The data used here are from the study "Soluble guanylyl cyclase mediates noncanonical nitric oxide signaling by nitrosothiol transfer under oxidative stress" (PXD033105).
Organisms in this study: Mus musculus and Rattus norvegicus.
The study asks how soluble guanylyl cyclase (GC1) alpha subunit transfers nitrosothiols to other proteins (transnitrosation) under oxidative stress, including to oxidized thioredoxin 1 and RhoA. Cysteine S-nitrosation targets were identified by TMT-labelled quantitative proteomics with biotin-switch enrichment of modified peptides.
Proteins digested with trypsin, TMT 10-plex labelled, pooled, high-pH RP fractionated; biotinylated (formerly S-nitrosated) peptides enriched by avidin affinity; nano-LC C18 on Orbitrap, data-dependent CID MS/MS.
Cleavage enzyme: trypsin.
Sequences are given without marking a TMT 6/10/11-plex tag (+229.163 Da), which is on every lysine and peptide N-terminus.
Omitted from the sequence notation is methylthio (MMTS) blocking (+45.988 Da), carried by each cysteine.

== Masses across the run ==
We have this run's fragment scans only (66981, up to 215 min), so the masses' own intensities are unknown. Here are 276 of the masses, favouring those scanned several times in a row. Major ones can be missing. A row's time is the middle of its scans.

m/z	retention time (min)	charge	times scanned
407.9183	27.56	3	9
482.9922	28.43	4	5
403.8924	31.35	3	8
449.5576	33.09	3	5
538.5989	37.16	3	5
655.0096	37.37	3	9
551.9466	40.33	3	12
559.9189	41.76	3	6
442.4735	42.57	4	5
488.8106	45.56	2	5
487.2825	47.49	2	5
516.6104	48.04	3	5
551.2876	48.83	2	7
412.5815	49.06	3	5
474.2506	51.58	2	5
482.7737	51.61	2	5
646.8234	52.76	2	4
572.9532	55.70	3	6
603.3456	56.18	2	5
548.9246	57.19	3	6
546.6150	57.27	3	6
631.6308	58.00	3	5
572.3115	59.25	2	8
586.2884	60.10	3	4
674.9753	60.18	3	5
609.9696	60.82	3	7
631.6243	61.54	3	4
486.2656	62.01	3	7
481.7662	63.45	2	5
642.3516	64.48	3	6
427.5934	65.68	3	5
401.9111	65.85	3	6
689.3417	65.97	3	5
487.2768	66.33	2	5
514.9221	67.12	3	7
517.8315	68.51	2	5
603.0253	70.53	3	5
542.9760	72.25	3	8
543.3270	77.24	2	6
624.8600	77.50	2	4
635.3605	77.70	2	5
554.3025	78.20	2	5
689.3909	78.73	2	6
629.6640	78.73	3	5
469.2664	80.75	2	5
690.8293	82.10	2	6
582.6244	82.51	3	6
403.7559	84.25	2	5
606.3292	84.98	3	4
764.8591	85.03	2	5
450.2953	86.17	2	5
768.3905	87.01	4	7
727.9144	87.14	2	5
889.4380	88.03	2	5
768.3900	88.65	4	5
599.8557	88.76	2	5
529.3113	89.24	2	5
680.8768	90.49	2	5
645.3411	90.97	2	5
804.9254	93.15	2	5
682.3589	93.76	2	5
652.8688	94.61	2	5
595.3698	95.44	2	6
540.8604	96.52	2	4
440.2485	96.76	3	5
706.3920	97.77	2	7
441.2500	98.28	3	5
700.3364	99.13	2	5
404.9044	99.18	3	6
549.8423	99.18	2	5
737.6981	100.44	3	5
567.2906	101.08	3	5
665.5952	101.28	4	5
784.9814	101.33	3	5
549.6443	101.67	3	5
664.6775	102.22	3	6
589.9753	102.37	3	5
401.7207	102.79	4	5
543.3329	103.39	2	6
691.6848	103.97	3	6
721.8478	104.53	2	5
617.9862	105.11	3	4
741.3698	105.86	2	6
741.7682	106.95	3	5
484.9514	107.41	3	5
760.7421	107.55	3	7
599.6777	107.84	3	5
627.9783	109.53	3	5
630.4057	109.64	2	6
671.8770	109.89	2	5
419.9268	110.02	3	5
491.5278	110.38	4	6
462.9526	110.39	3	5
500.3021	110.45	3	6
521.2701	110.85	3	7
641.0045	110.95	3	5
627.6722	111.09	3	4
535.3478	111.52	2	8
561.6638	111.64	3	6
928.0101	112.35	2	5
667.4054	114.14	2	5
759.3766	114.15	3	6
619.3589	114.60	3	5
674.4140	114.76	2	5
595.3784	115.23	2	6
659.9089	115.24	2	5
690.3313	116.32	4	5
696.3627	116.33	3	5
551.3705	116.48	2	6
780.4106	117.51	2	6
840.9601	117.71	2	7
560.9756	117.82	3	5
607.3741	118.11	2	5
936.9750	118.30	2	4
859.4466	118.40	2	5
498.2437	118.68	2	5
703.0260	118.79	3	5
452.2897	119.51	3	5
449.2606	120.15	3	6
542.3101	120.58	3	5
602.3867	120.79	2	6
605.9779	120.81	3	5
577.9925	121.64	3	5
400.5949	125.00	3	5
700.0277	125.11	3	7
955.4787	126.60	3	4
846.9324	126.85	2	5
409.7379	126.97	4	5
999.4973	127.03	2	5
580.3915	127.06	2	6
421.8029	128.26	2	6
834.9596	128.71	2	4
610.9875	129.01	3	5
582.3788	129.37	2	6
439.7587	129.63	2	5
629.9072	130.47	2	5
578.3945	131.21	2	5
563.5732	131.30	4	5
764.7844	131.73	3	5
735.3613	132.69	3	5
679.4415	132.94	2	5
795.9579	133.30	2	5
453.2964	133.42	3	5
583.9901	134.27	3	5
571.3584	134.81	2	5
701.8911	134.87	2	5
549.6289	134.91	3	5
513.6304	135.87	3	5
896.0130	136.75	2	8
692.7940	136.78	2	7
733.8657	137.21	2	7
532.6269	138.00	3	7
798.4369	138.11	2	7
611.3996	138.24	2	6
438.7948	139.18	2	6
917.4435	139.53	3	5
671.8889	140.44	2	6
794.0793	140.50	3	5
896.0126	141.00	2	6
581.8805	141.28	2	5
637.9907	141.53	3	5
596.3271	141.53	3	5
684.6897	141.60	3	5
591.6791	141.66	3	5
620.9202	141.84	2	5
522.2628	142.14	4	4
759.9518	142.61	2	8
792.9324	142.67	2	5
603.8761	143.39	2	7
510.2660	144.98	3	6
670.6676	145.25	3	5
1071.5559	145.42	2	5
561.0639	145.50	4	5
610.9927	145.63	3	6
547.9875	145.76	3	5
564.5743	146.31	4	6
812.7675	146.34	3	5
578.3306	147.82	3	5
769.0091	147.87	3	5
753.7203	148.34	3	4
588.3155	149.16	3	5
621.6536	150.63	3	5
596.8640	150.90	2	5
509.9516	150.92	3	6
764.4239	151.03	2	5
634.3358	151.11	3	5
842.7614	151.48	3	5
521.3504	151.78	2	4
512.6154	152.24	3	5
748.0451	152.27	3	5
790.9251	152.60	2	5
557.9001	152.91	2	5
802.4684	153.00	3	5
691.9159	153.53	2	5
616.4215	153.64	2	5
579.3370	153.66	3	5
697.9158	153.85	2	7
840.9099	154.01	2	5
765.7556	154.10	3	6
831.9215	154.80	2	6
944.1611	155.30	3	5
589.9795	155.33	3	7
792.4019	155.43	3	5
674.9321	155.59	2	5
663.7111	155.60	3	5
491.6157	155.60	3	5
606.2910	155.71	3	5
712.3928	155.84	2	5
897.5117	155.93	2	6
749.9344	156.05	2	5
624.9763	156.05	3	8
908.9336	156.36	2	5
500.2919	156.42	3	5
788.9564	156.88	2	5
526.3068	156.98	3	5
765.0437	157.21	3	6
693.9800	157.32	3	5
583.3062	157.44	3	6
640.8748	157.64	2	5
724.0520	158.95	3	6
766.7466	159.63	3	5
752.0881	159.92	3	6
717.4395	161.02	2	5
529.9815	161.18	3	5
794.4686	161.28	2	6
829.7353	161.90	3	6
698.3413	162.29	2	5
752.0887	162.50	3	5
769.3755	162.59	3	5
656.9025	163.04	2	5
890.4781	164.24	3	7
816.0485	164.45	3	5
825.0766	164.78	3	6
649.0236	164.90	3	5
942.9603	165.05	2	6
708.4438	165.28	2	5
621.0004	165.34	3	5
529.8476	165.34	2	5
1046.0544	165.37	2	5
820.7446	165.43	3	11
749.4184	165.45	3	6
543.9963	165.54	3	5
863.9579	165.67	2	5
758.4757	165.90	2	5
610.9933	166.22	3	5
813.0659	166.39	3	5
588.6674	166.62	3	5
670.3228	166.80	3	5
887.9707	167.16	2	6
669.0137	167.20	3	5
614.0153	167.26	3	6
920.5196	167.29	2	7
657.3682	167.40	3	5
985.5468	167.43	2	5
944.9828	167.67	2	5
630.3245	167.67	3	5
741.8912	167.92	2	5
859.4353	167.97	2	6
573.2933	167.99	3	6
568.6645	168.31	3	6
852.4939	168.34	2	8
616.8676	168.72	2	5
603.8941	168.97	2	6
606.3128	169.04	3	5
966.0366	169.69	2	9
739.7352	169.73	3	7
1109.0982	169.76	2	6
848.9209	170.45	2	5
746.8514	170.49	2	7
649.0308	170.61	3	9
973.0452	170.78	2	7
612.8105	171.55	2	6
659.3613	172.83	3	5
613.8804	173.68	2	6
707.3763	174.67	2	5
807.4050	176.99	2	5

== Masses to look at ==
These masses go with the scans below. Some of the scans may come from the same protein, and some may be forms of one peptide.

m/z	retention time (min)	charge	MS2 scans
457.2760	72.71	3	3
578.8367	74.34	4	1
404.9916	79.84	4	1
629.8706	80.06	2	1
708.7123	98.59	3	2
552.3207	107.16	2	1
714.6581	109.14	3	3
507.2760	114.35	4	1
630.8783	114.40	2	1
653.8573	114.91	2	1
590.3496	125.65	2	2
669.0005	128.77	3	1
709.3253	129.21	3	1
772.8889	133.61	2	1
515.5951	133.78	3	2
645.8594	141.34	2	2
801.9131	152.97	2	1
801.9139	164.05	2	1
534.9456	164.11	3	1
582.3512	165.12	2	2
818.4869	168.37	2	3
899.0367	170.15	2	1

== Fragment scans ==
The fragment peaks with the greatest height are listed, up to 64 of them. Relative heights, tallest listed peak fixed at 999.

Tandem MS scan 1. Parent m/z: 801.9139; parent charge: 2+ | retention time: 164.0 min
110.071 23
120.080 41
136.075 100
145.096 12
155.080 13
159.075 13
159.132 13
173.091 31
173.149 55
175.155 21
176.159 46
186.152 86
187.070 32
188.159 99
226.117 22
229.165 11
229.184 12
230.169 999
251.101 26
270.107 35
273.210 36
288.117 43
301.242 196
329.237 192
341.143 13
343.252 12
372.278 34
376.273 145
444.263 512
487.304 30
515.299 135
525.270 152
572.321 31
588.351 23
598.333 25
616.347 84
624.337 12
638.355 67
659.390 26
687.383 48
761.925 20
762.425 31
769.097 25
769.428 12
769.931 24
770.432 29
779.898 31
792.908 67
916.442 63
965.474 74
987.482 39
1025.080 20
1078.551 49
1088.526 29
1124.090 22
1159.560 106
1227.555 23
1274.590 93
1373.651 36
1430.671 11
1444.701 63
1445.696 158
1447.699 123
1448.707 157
Fragment assignments: 376.27 (y1+ +K) | 525.27 (y2+ +C) | 638.36 (y3+ +I) | 916.44 (y5+ +DY) | 987.48 (y6+ +A) | 1088.53 (y7+ +T) | 1159.56 (y8+ +A) | 1274.59 (y9+ +D) | 329.24 (b1+ +V) | 444.26 (b2+ +D) | 515.30 (b3+ +A) | 616.35 (b4+ +T) | 687.38 (b5+ +A) | 965.47 (b7+ +DY) | 1078.55 (b8+ +I) | 1227.56 (b9+ +C) | 598.33 (b4-H2O+) | 301.24 (a1+) | 487.30 (a3+) | 588.35 (a4+) | 659.39 (a5+) | 792.91 (prec-H2O++) | 145.10 (internal-AT-CO) | 155.08 (internal-AT-H2O) | 159.08 (internal-DA-CO) | 173.09 (internal-AT) | 187.07 (internal-DA) | 270.11 (internal-DAT-H2O) | 288.12 (internal-DAT) | 136.08 (imm. Y) | 230.17 (whole tag)
First choice: VDATADYICK (very strong)

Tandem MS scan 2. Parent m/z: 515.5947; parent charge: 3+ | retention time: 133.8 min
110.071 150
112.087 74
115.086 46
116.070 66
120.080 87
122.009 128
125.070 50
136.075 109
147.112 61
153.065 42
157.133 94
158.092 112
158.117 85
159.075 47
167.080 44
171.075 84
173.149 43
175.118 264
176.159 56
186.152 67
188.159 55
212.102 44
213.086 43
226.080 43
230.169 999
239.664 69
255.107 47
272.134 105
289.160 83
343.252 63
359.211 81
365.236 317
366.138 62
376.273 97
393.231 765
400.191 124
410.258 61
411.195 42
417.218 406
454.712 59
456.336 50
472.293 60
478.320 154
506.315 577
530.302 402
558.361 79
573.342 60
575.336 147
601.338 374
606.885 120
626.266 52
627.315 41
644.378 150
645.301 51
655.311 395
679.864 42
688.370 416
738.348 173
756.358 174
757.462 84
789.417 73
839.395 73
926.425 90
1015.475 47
Fragment assignments: 175.12 (y1+ +R) | 289.16 (y2+ +N) | 417.22 (y3+ +Q) | 530.30 (y4+ +I) | 601.34 (y5+ +A) | 688.37 (y6+ +S) | 789.42 (y7+ +T) | 393.23 (b1+ +Y) | 506.32 (b2+ +I) | 655.31 (b3+ +C) | 756.36 (b4+ +T) | 1015.48 (b7+ +TSA) | 158.09 (y1-NH3+) | 272.13 (y2-NH3+) | 400.19 (y3-NH3+) | 738.35 (b4-H2O+) | 839.40 (b5-H2O+) | 926.43 (b6-H2O+) | 365.24 (a1+) | 478.32 (a2+) | 627.32 (a3+) | 159.08 (internal-SA) | 112.09 (imm. R-NH3) | 136.08 (imm. Y) | 230.17 (whole tag)
First choice: YICTTSAIQNR (very strong)

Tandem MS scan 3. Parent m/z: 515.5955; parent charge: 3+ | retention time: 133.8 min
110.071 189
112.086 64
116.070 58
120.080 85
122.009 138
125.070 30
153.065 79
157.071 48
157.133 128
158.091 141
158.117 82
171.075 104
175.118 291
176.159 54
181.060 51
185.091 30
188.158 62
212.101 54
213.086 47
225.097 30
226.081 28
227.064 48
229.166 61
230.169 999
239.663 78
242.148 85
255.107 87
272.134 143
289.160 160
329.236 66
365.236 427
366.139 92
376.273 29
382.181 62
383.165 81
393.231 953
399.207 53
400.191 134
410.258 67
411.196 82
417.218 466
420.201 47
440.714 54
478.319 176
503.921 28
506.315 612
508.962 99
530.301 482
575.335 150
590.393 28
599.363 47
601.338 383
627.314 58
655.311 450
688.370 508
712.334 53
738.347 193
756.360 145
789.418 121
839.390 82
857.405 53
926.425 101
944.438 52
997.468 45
Same precursor as scan 2 and at about the same time. Recurring here: scan 2's b4+, y1+, y2+, y3+, y4+, y5+, y6+ and y7+.
Fragment assignments: 175.12 (y1+ +R) | 289.16 (y2+ +N) | 417.22 (y3+ +Q) | 530.30 (y4+ +I) | 601.34 (y5+ +A) | 688.37 (y6+ +S) | 789.42 (y7+ +T) | 393.23 (b1+ +Y) | 506.32 (b2+ +I) | 655.31 (b3+ +C) | 756.36 (b4+ +T) | 857.41 (b5+ +T) | 944.44 (b6+ +S) | 158.09 (y1-NH3+) | 272.13 (y2-NH3+) | 399.21 (y3-H2O+) | 400.19 (y3-NH3+) | 738.35 (b4-H2O+) | 839.39 (b5-H2O+) | 926.43 (b6-H2O+) | 997.47 (b7-H2O+) | 365.24 (a1+) | 478.32 (a2+) | 627.31 (a3+) | 242.15 (internal-IQ) | 112.09 (imm. R-NH3) | 230.17 (whole tag)
First choice: YICTTSAIQNR (very strong)

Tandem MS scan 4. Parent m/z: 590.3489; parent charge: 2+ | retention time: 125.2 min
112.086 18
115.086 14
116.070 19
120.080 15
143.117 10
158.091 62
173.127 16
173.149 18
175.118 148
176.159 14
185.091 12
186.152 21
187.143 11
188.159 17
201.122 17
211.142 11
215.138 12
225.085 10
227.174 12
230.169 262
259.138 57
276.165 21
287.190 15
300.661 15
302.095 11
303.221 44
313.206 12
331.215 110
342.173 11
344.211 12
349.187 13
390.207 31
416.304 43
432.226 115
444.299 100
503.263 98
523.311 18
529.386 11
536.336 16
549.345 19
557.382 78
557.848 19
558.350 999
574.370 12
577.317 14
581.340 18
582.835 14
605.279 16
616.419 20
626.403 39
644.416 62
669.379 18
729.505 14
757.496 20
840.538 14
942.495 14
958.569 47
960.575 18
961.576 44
Fragment assignments: 175.12 (y1+ +R) | 276.17 (y2+ +T) | 331.22 (b1+ +T) | 444.30 (b2+ +I) | 557.38 (b3+ +L) | 644.42 (b4+ +S) | 757.50 (b5+ +L) | 158.09 (y1-NH3+) | 259.14 (y2-NH3+) | 626.40 (b4-H2O+) | 840.54 (b6-CH4SO+) | 303.22 (a1+) | 416.30 (a2+) | 529.39 (a3+) | 616.42 (a4+) | 729.51 (a5+) | 558.35 (prec-CH4SO++) | 581.34 (prec-H2O++) | 112.09 (imm. R-NH3) | 230.17 (whole tag)
First choice: TILSLM[Oxidation]TR (very strong)

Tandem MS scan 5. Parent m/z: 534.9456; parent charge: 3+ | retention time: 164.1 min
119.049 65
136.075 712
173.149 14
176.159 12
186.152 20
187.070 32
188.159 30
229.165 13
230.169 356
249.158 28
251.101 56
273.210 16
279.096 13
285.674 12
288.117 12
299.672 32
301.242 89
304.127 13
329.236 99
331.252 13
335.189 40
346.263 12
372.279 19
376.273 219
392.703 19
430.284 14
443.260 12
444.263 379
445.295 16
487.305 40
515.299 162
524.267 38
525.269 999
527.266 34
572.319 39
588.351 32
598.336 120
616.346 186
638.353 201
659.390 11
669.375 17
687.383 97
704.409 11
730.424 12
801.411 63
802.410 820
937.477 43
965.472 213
Same neutral mass as scan 1, in a different charge state and at about the same time. The peaks in common include that scan's b2+, b3+, b4+, b5+, b7+, y1+, y2+ and y3+.
Fragment assignments: 376.27 (y1+ +K) | 525.27 (y2+ +C) | 638.35 (y3+ +I) | 801.41 (y4+ +Y) | 329.24 (b1+ +V) | 444.26 (b2+ +D) | 515.30 (b3+ +A) | 616.35 (b4+ +T) | 687.38 (b5+ +A) | 802.41 (b6+ +D) | 965.47 (b7+ +Y) | 598.34 (b4-H2O+) | 669.38 (b5-H2O+) | 301.24 (a1+) | 487.31 (a3+) | 588.35 (a4+) | 659.39 (a5+) | 937.48 (a7+) | 187.07 (internal-DA) | 251.10 (internal-DY-CO) | 279.10 (internal-DY) | 288.12 (internal-DAT) | 136.08 (imm. Y) | 230.17 (whole tag)
First choice: VDATADYICK (very strong)

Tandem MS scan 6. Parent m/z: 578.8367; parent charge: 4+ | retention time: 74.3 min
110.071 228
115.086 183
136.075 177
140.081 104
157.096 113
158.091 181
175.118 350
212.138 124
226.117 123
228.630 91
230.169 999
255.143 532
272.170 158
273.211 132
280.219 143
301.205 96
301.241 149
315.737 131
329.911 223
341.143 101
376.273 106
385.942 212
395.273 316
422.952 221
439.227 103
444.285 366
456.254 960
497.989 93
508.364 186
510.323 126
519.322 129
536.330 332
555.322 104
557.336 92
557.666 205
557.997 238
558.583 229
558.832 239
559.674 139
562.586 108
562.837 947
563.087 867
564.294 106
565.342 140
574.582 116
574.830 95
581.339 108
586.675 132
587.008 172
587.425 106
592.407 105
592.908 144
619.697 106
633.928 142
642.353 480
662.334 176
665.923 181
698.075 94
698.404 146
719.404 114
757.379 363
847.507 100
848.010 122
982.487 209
Fragment assignments: 175.12 (y1+ +R) | 272.17 (y2+ +P) | 456.25 (y4+ +PS) | 228.63 (y4++) | 555.32 (y5+ +V) | 642.35 (y6+ +S) | 757.38 (y7+ +D) | 982.49 (y9+ +PQ) | 587.43 (b1+ +K) | 508.36 (b3++ +AK) | 592.41 (b5++ +PA) | 395.27 (b5+++) | 665.92 (b6++ +M[Oxidation]) | 444.29 (b6+++) | 519.32 (b8+++ +PQ) | 557.67 (b9+++ +D) | 586.68 (b10+++ +S) | 619.70 (b11+++ +V) | 158.09 (y1-NH3+) | 255.14 (y2-NH3+) | 439.23 (y4-NH3+) | 562.84 (prec-CH4SO++++) | 574.58 (prec-NH3++++) | 341.14 (internal-PQD) | 230.17 (whole tag) | 558.00 (b9+++ M+1) | 563.09 (prec-CH4SO++++ M+1) | 574.83 (prec-NH3++++ M+1) | 587.01 (b10+++ M+1) | 592.91 (b5++ M+1)
First choice: KAKPAM[Oxidation]PQDSVPSPR (very strong)

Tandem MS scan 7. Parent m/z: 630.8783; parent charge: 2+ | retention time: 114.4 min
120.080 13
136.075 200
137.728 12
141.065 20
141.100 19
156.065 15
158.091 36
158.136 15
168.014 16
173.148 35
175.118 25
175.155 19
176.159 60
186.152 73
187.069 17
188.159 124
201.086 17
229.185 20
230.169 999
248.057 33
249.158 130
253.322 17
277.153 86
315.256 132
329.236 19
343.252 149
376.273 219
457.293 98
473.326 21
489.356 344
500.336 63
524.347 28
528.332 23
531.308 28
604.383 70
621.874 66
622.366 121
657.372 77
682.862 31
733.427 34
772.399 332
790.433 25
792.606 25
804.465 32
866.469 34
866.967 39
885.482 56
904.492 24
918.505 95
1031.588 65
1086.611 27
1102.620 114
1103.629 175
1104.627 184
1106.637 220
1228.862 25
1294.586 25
Fragment assignments: 376.27 (y1+ +K) | 489.36 (y2+ +I) | 604.38 (y3+ +D) | 733.43 (y4+ +E) | 804.47 (y5+ +A) | 918.51 (y6+ +N) | 343.25 (b1+ +L) | 457.29 (b2+ +N) | 528.33 (b3+ +A) | 657.37 (b4+ +E) | 772.40 (b5+ +D) | 885.48 (b6+ +I) | 315.26 (a1+) | 500.34 (a3+) | 621.87 (prec-H2O++) | 622.37 (prec-NH3++) | 230.17 (whole tag)
First choice: LNAEDIK (very strong)

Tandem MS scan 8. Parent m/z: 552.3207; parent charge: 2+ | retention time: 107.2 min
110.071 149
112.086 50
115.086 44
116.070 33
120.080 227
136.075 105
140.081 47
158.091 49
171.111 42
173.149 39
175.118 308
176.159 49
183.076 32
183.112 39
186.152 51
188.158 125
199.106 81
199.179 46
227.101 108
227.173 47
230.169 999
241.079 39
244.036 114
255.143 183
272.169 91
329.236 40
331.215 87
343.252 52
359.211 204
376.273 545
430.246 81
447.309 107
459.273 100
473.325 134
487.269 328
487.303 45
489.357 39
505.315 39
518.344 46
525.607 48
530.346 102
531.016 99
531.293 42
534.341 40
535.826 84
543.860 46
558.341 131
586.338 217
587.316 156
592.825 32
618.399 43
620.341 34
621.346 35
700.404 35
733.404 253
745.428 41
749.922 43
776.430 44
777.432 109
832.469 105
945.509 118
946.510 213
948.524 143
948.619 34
Fragment assignments: 175.12 (y1+ +R) | 272.17 (y2+ +P) | 745.43 (y7+) | 359.21 (b1+ +E) | 430.25 (b2+ +A) | 487.27 (b3+ +G) | 586.34 (b4+ +V) | 733.40 (b5+ +F) | 832.47 (b6+ +V) | 158.09 (y1-NH3+) | 255.14 (y2-NH3+) | 331.22 (a1+) | 459.27 (a3+) | 558.34 (a4+) | 112.09 (imm. R-NH3) | 120.08 (imm. F) | 230.17 (whole tag)
First choice: EAGVFVPR (very strong)

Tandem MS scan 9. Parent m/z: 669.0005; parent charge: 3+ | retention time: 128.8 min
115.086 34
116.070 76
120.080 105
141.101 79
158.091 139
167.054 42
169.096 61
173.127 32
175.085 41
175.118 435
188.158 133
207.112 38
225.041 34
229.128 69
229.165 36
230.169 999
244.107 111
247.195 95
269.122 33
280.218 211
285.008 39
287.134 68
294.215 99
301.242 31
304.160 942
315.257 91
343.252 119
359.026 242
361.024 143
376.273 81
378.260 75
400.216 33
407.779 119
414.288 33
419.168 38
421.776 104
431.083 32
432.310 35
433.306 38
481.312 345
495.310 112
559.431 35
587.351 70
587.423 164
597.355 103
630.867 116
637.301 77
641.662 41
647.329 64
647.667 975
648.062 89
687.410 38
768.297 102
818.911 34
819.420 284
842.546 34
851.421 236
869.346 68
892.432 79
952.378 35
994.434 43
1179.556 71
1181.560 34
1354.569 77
Fragment assignments: 175.12 (y1+ +R) | 304.16 (y2+ +E) | 768.30 (y6+) | 869.35 (y7+ +T) | 587.42 (b1+ +K) | 294.22 (b1++) | 378.26 (b3++ +PA) | 842.55 (b4+ +S) | 421.78 (b4++) | 495.31 (b5++ +F) | 851.42 (b11++) | 158.09 (y1-NH3+) | 287.13 (y2-NH3+) | 952.38 (y8-CH4SO+) | 1354.57 (y12-CH4SO+) | 559.43 (a1+) | 647.67 (prec-CH4SO+++) | 120.08 (imm. F) | 230.17 (whole tag)
First choice: KPASFM[Oxidation]TSICDER (very strong)

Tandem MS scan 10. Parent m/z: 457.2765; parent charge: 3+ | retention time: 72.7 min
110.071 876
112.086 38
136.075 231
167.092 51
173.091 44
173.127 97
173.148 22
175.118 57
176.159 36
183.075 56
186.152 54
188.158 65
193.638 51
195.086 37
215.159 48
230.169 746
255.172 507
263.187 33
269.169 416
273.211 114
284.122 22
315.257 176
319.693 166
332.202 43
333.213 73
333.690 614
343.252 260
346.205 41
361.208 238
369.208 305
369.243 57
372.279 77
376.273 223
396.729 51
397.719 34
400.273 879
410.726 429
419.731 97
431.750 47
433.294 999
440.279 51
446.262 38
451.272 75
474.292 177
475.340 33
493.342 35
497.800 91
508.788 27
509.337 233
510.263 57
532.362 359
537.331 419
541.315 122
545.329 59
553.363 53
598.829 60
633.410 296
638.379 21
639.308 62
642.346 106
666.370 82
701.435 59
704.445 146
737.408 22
Fragment assignments: 376.27 (y1+ +K) | 433.29 (y2+ +G) | 532.36 (y3+ +V) | 633.41 (y4+ +T) | 704.45 (y5+ +A) | 343.25 (b1+ +L) | 400.27 (b2+ +G) | 537.33 (b3+ +H) | 269.17 (b3++) | 666.37 (b4+ +E) | 333.69 (b4++) | 737.41 (b5+ +A) | 369.21 (b5++) | 419.73 (b6++ +T) | 410.73 (b6-H2O++) | 315.26 (a1+) | 372.28 (a2+) | 509.34 (a3+) | 638.38 (a4+) | 451.27 (prec-H2O+++) | 167.09 (internal-GH-CO) | 173.09 (internal-AT) | 195.09 (internal-GH) | 110.07 (imm. H) | 230.17 (whole tag)
First choice: LGHEATVGK (very strong)

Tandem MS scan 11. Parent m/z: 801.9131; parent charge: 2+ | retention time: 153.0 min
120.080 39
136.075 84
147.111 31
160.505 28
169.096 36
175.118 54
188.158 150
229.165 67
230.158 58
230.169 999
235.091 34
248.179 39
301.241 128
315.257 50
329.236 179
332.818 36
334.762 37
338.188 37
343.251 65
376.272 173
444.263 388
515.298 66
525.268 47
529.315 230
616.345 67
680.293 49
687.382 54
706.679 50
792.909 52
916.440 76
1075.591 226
Same precursor as scan 1, but 11 min earlier. The peaks in common include that scan's b1+, b2+, b3+, b4+, b5+, y1+, y2+ and y5+.
Fragment assignments: 376.27 (y1+ +K) | 525.27 (y2+ +C) | 916.44 (y5+ +DYI) | 329.24 (b1+ +V) | 444.26 (b2+ +D) | 515.30 (b3+ +A) | 616.35 (b4+ +T) | 687.38 (b5+ +A) | 301.24 (a1+) | 792.91 (prec-H2O++) | 136.08 (imm. Y) | 230.17 (whole tag)
First choice: VDATADYICK (very strong)

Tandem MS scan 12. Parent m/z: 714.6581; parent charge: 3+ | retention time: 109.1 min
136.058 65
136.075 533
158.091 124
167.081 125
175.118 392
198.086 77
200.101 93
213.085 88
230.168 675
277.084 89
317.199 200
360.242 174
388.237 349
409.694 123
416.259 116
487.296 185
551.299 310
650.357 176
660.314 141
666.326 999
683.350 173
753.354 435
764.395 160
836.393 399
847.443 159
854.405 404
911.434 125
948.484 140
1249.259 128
Fragment assignments: 175.12 (y1+ +R) | 416.26 (y3+ +QI) | 487.30 (y4+ +A) | 650.36 (y5+ +Y) | 764.40 (y6+ +N) | 911.43 (y7+ +M[Oxidation]) | 317.20 (b1+ +S) | 388.24 (b2+ +A) | 551.30 (b3+ +Y) | 666.33 (b4+ +D) | 753.35 (b5+ +S) | 854.41 (b6+ +T) | 158.09 (y1-NH3+) | 948.48 (y8-CH4SO+) | 836.39 (b6-H2O+) | 360.24 (a2+) | 200.10 (internal-AQ) | 277.08 (internal-M[Oxidation]E) | 136.08 (imm. Y) | 230.17 (whole tag)
First choice: SAYDSTM[Oxidation]ETM[Oxidation]NYAQIR (very strong)

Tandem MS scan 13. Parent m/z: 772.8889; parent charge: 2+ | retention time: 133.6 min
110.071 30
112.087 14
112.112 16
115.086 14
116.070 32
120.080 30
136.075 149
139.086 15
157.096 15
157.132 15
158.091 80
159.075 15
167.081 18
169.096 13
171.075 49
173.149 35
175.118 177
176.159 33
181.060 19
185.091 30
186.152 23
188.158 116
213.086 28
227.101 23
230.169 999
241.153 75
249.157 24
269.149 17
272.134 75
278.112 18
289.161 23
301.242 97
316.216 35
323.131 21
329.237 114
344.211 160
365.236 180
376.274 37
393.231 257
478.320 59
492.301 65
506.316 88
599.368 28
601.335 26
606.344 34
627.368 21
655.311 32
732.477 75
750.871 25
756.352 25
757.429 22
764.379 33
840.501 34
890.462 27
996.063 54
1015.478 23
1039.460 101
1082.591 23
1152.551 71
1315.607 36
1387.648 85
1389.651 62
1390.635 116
The same neutral mass as scan 2, in a different charge state and at about the same time. The peaks in common include scan 2's b1+, b2+, b3+, b4+, b7+, y1+, y2+ and y5+.
Fragment assignments: 175.12 (y1+ +R) | 289.16 (y2+ +N) | 601.34 (y5+ +AIQ) | 890.46 (y8+ +TTS) | 1039.46 (y9+ +C) | 1152.55 (y10+ +I) | 393.23 (b1+ +Y) | 506.32 (b2+ +I) | 655.31 (b3+ +C) | 756.35 (b4+ +T) | 1015.48 (b7+ +TSA) | 158.09 (y1-NH3+) | 272.13 (y2-NH3+) | 365.24 (a1+) | 478.32 (a2+) | 764.38 (prec-NH3++) | 112.09 (imm. R-NH3) | 136.08 (imm. Y) | 230.17 (whole tag)
First choice: YICTTSAIQNR (very strong)

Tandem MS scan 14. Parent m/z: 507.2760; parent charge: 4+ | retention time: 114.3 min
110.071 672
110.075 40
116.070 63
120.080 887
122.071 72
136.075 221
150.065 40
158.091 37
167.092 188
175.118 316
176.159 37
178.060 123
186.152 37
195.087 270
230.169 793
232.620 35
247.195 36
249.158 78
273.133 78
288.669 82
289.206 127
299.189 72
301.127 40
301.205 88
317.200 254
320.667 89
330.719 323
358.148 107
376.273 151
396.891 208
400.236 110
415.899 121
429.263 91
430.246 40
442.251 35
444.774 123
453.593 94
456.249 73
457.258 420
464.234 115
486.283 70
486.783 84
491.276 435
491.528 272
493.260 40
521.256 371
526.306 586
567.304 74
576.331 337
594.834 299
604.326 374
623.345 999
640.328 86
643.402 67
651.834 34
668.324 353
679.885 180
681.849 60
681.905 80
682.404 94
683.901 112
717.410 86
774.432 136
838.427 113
Fragment assignments: 175.12 (y1+ +R) | 330.72 (y3++ +QK) | 444.77 (y5++ +LD) | 526.31 (y6++ +Y) | 594.83 (y7++ +H) | 396.89 (y7+++) | 623.35 (y8++ +G) | 415.90 (y8+++) | 679.89 (y9++ +I) | 453.59 (y9+++) | 317.20 (b1+ +S) | 464.23 (b2+ +M[Oxidation]) | 521.26 (b3+ +G) | 668.32 (b4+ +F) | 838.43 (b6+ +IG) | 158.09 (y1-NH3+) | 643.40 (y3-NH3+) | 400.24 (b2-CH4SO+) | 457.26 (b3-CH4SO+) | 604.33 (b4-CH4SO+) | 717.41 (b5-CH4SO+) | 774.43 (b6-CH4SO+) | 289.21 (a1+) | 493.26 (a3+) | 640.33 (a4+) | 491.28 (prec-CH4SO++++) | 167.09 (internal-GH-CO) | 195.09 (internal-GH) | 273.13 (internal-HY-CO) | 301.13 (internal-HY) | 358.15 (internal-GHY) | 110.07 (imm. H) | 120.08 (imm. F) | 136.08 (imm. Y) | 230.17 (whole tag) | 491.53 (prec-CH4SO++++ M+1)
First choice: SM[Oxidation]GFIGHYLDQKR (very strong)

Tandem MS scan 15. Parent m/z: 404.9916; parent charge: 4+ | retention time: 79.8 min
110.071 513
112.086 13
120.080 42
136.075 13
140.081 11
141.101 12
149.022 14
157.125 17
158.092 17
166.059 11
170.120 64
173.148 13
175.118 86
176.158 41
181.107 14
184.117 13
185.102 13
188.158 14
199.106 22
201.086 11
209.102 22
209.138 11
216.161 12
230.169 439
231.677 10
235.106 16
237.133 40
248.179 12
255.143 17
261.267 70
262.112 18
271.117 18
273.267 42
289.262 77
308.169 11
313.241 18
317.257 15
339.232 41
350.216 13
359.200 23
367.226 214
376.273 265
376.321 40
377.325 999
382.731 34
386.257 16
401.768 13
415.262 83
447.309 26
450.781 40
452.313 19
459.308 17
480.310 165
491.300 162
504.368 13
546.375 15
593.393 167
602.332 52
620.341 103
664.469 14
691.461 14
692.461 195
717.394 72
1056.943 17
Fragment assignments: 376.27 (y1+ +K) | 491.30 (y2+ +D) | 620.34 (y3+ +E) | 717.39 (y4+ +P) | 359.20 (y4++) | 367.23 (b1+ +H) | 184.12 (b1++) | 480.31 (b2+ +L) | 593.39 (b3+ +L) | 692.46 (b4+ +V) | 415.26 (b5++ +H) | 450.78 (b6++ +A) | 602.33 (y3-H2O+) | 339.23 (a1+) | 452.31 (a2+) | 664.47 (a4+) | 181.11 (internal-HA-CO) | 209.10 (internal-HA) | 209.14 (internal-VH-CO) | 237.13 (internal-VH) | 308.17 (internal-VHA) | 350.22 (internal-LVH) | 110.07 (imm. H) | 230.17 (whole tag)
First choice: HLLVHAPEDK (very strong)

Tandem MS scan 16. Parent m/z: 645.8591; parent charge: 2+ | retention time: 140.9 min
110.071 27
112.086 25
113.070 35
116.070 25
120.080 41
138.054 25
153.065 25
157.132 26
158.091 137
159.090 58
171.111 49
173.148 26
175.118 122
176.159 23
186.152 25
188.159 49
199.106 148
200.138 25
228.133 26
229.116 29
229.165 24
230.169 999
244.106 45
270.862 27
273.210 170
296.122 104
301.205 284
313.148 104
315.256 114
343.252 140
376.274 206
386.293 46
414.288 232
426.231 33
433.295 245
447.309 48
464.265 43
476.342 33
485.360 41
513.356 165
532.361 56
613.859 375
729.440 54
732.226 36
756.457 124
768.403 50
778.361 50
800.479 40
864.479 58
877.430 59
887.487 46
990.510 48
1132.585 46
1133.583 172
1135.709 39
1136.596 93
Fragment assignments: 175.12 (y1+ +R) | 778.36 (y6+) | 877.43 (y7+ +V) | 990.51 (y8+ +I) | 301.21 (b1+ +A) | 414.29 (b2+ +I) | 513.36 (b3+ +V) | 756.46 (b5+ +WG) | 887.49 (b6+ +M) | 158.09 (y1-NH3+) | 273.21 (a1+) | 386.29 (a2+) | 485.36 (a3+) | 112.09 (imm. R-NH3) | 159.09 (imm. W) | 230.17 (whole tag)
First choice: AIVWGMQTR (very strong)

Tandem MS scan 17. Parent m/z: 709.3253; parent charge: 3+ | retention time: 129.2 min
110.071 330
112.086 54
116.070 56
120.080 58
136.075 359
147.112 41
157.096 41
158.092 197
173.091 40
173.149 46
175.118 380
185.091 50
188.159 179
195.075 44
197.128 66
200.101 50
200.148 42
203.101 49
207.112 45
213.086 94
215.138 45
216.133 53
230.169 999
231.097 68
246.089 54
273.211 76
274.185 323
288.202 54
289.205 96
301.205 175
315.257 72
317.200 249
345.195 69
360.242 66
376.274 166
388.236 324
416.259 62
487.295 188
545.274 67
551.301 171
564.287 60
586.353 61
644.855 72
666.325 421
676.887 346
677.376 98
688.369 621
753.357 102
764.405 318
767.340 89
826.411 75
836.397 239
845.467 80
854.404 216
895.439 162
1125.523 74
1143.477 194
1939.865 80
Relative to scan 12, the neutral mass is about 16.00 Da lighter. The peaks in common include that scan's b3+, b4+, b5+, b6+, y1+, y3+, y4+ and y6+. Shifted by that mass: that scan's y7+ to 895.44.
Fragment assignments: 175.12 (y1+ +R) | 288.20 (y2+ +I) | 416.26 (y3+ +Q) | 487.30 (y4+ +A) | 764.41 (y6+ +NY) | 895.44 (y7+ +M) | 1125.52 (y9+ +ET) | 317.20 (b1+ +S) | 388.24 (b2+ +A) | 551.30 (b3+ +Y) | 666.33 (b4+ +D) | 753.36 (b5+ +S) | 854.40 (b6+ +T) | 158.09 (y1-NH3+) | 836.40 (b6-H2O+) | 289.21 (a1+) | 360.24 (a2+) | 826.41 (a6+) | 200.10 (internal-AQ) | 203.10 (internal-ET-CO) | 213.09 (internal-ET-H2O) | 231.10 (internal-ET) | 246.09 (internal-MN) | 112.09 (imm. R-NH3) | 136.08 (imm. Y) | 230.17 (whole tag)
First choice: SAYDSTM[Oxidation]ETMNYAQIR (very strong)

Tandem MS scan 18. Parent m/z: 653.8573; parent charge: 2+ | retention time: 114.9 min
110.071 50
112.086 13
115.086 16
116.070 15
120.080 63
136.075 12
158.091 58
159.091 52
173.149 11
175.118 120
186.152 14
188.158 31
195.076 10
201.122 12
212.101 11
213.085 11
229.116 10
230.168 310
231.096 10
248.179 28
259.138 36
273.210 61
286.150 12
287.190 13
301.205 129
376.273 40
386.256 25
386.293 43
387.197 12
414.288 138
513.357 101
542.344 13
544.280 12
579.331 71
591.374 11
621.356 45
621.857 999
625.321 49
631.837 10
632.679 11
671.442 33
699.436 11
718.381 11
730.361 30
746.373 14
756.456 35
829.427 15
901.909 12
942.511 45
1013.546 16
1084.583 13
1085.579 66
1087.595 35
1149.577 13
Relative to scan 16, this peptide measures about 16.00 Da heavier. Shared peaks include scan 16's b1+, b2+, b3+, b5+ and y1+.
Fragment assignments: 175.12 (y1+ +R) | 301.21 (b1+ +A) | 414.29 (b2+ +I) | 513.36 (b3+ +V) | 699.44 (b4+ +W) | 756.46 (b5+ +G) | 158.09 (y1-NH3+) | 259.14 (y2-NH3+) | 387.20 (y3-NH3+) | 544.28 (y5-CH4SO+) | 730.36 (y6-CH4SO+) | 829.43 (y7-CH4SO+) | 942.51 (y8-CH4SO+) | 1013.55 (b7-H2O+) | 273.21 (a1+) | 386.29 (a2+) | 671.44 (a4+) | 621.86 (prec-CH4SO++) | 112.09 (imm. R-NH3) | 159.09 (imm. W) | 230.17 (whole tag)
First choice: AIVWGM[Oxidation]QTR (very strong)

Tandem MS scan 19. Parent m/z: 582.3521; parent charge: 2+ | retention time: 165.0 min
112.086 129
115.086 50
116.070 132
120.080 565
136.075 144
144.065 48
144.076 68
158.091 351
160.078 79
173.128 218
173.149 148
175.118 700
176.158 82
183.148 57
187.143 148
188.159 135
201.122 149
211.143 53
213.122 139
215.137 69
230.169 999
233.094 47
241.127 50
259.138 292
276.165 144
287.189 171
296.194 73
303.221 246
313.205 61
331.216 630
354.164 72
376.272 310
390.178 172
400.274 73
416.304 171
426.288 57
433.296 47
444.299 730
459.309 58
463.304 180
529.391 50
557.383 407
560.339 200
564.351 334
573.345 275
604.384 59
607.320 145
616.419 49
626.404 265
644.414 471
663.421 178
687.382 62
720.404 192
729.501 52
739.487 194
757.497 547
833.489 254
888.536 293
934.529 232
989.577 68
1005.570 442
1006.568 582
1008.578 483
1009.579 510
Against scan 4, this peptide measures about 15.99 Da lighter. Shared peaks include scan 4's b1+, b2+, b3+, b4+, b5+, y1+ and y2+.
Fragment assignments: 175.12 (y1+ +R) | 276.17 (y2+ +T) | 607.32 (y5+ +SLM) | 720.40 (y6+ +L) | 833.49 (y7+ +I) | 331.22 (b1+ +T) | 444.30 (b2+ +I) | 557.38 (b3+ +L) | 644.41 (b4+ +S) | 757.50 (b5+ +L) | 888.54 (b6+ +M) | 989.58 (b7+ +T) | 158.09 (y1-NH3+) | 259.14 (y2-NH3+) | 390.18 (y3-NH3+) | 426.29 (b2-H2O+) | 626.40 (b4-H2O+) | 739.49 (b5-H2O+) | 303.22 (a1+) | 416.30 (a2+) | 529.39 (a3+) | 616.42 (a4+) | 729.50 (a5+) | 573.35 (prec-H2O++) | 173.13 (internal-LS-CO) | 201.12 (internal-LS) | 233.09 (internal-MT) | 112.09 (imm. R-NH3) | 230.17 (whole tag)
First choice: TILSLMTR (very strong)

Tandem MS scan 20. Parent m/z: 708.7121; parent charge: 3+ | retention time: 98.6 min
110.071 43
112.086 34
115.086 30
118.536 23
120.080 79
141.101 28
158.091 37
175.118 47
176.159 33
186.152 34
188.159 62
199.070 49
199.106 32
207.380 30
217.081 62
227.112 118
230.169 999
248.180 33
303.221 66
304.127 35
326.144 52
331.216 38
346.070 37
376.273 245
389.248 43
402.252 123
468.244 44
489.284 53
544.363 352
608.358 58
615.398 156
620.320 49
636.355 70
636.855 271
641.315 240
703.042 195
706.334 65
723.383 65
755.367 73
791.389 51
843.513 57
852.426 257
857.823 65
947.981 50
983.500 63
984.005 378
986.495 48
Fragment assignments: 376.27 (y1+ +K) | 544.36 (y3+ +PA) | 615.40 (y4+ +A) | 843.51 (y6+ +EV) | 636.86 (y10++) | 331.22 (b1+ +T) | 402.25 (b2+ +A) | 489.28 (b3+ +S) | 636.36 (b4+ +F) | 723.38 (b5+ +S) | 852.43 (b6+ +E) | 641.32 (b10++) | 755.37 (b12++ +EV) | 303.22 (a1+) | 608.36 (a4+) | 703.04 (prec-NH3+++) | 199.07 (internal-SE-H2O) | 217.08 (internal-SE) | 112.09 (imm. R-NH3) | 120.08 (imm. F) | 230.17 (whole tag)
First choice: TASFSESRADEVAPAK (very strong)

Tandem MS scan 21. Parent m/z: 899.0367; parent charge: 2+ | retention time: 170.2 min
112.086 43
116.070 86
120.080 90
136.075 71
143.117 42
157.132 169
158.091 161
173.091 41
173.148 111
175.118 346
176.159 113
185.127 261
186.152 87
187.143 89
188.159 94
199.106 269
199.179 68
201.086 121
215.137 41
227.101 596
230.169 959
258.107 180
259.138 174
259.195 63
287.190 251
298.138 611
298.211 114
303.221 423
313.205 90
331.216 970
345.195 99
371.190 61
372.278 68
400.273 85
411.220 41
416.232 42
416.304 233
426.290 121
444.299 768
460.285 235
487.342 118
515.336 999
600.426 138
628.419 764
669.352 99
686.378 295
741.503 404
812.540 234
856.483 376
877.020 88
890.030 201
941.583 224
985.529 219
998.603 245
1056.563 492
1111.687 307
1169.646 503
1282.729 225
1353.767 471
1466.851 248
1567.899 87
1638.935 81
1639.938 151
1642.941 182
Fragment assignments: 175.12 (y1+ +R) | 460.29 (y4+ +ALT) | 686.38 (y6+ +PE) | 856.48 (y8+ +GI) | 985.53 (y9+ +E) | 1056.56 (y10+ +A) | 1169.65 (y11+ +I) | 1282.73 (y12+ +I) | 1353.77 (y13+ +A) | 1466.85 (y14+ +I) | 331.22 (b1+ +T) | 444.30 (b2+ +I) | 515.34 (b3+ +A) | 628.42 (b4+ +I) | 741.50 (b5+ +I) | 812.54 (b6+ +A) | 941.58 (b7+ +E) | 998.60 (b8+ +G) | 1111.69 (b9+ +I) | 158.09 (y1-NH3+) | 259.14 (y2-NH3+) | 669.35 (y6-NH3+) | 426.29 (b2-H2O+) | 303.22 (a1+) | 416.30 (a2+) | 487.34 (a3+) | 600.43 (a4+) | 890.03 (prec-H2O++) | 157.13 (internal-IA-CO) | 173.09 (internal-AE-CO) | 185.13 (internal-IA) | 187.14 (internal-LT-CO) | 199.11 (internal-PE-CO) | 201.09 (internal-AE) | 215.14 (internal-LT) | 227.10 (internal-PE) | 258.11 (internal-AEG) | 298.14 (internal-PEA) | 298.21 (internal-IAI) | 371.19 (internal-IAEG) | 411.22 (internal-IPEA) | 112.09 (imm. R-NH3) | 230.17 (whole tag)
First choice: TIAIIAEGIPEALTR (very strong)

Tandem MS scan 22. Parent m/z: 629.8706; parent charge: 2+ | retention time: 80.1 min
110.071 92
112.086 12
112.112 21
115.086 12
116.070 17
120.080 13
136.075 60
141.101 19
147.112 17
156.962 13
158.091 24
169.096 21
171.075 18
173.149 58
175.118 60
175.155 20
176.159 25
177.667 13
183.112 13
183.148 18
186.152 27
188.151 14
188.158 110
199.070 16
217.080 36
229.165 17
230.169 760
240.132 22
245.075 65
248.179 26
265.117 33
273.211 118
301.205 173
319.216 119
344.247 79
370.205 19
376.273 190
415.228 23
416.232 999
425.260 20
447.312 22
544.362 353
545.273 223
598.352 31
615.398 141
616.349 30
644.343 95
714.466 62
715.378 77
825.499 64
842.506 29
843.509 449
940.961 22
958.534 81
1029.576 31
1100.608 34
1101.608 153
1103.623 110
Relative to scan 20, this peptide measures about 865.39 Da lighter. Shared peaks include scan 20's y1+, y3+, y4+ and y6+.
Fragment assignments: 376.27 (y1+ +K) | 447.31 (y2+ +A) | 544.36 (y3+ +P) | 615.40 (y4+ +A) | 714.47 (y5+ +V) | 843.51 (y6+ +E) | 958.53 (y7+ +D) | 301.21 (b1+ +A) | 416.23 (b2+ +D) | 545.27 (b3+ +E) | 644.34 (b4+ +V) | 715.38 (b5+ +A) | 825.50 (y6-H2O+) | 273.21 (a1+) | 616.35 (a4+) | 141.10 (internal-AP-CO) | 169.10 (internal-AP) | 217.08 (internal-DE-CO) | 240.13 (internal-APA) | 245.08 (internal-DE) | 230.17 (whole tag)
First choice: ADEVAPAK (very strong)

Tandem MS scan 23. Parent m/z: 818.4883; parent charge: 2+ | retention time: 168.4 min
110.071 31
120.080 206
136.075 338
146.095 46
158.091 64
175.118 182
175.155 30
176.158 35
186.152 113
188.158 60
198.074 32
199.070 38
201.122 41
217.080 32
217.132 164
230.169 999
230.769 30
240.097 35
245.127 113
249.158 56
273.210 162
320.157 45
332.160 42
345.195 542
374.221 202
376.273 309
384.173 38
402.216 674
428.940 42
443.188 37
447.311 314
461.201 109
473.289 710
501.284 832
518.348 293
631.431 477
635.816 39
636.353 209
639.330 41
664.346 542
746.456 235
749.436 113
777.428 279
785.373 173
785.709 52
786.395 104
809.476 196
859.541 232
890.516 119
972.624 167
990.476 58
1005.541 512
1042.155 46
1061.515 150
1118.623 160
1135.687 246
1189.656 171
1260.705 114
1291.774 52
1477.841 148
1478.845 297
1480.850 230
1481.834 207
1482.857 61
Fragment assignments: 376.27 (y1+ +K) | 447.31 (y2+ +A) | 518.35 (y3+ +A) | 631.43 (y4+ +L) | 746.46 (y5+ +D) | 859.54 (y6+ +L) | 972.62 (y7+ +I) | 1135.69 (y8+ +Y) | 1291.77 (y10+ +GV) | 345.20 (b1+ +D) | 402.22 (b2+ +G) | 501.28 (b3+ +V) | 664.35 (b4+ +Y) | 777.43 (b5+ +I) | 890.52 (b6+ +L) | 1005.54 (b7+ +D) | 1118.62 (b8+ +L) | 1189.66 (b9+ +A) | 1260.71 (b10+ +A) | 374.22 (a2+) | 473.29 (a3+) | 636.35 (a4+) | 749.44 (a5+) | 809.48 (prec-H2O++) | 320.16 (internal-GVY) | 136.08 (imm. Y) | 230.17 (whole tag)
First choice: DGVYILDLAAK (very strong)

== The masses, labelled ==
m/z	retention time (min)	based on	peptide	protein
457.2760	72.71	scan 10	LGHEATVGK	Acly
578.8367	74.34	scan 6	KAKPAM[Oxidation]PQDSVPSPR	Acly
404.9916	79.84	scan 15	HLLVHAPEDK	Acly
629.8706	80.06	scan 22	ADEVAPAK	Acly
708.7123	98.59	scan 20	TASFSESRADEVAPAK	Acly
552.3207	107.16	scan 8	EAGVFVPR	Acly
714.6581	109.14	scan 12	SAYDSTM[Oxidation]ETM[Oxidation]NYAQIR	Acly
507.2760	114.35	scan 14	SM[Oxidation]GFIGHYLDQKR	Acly
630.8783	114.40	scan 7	LNAEDIK	Acly
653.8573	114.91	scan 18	AIVWGM[Oxidation]QTR	Acly
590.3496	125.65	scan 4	TILSLM[Oxidation]TR	Acly
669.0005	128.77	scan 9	KPASFM[Oxidation]TSICDER	Acly
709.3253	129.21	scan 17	SAYDSTM[Oxidation]ETMNYAQIR	Acly
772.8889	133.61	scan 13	YICTTSAIQNR	Acly
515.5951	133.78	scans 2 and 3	YICTTSAIQNR	Acly
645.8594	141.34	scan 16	AIVWGMQTR	Acly
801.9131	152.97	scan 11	VDATADYICK	Acly
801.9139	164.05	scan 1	VDATADYICK	Acly
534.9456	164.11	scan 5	VDATADYICK	Acly
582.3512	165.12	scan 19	TILSLMTR	Acly
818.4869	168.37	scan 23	DGVYILDLAAK	Acly
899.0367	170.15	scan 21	TIAIIAEGIPEALTR	Acly

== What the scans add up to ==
- Scans 1, 2, 3, 4, 5, 6, 7, 8, 9, 10, 11, 12, 13, 14, 15, 16, 17, 18, 19, 20, 21, 22 and 23: 16 peptides of ATP-citrate synthase (Acly, P16638, Rattus norvegicus). These scans cover residues 18-28, 89-97, 160-166, 168-177, 210-230, 322-329, 452-482, 498-506, 576-606, 780-787, 835-847 and 1065-1077 of its 1100 residues.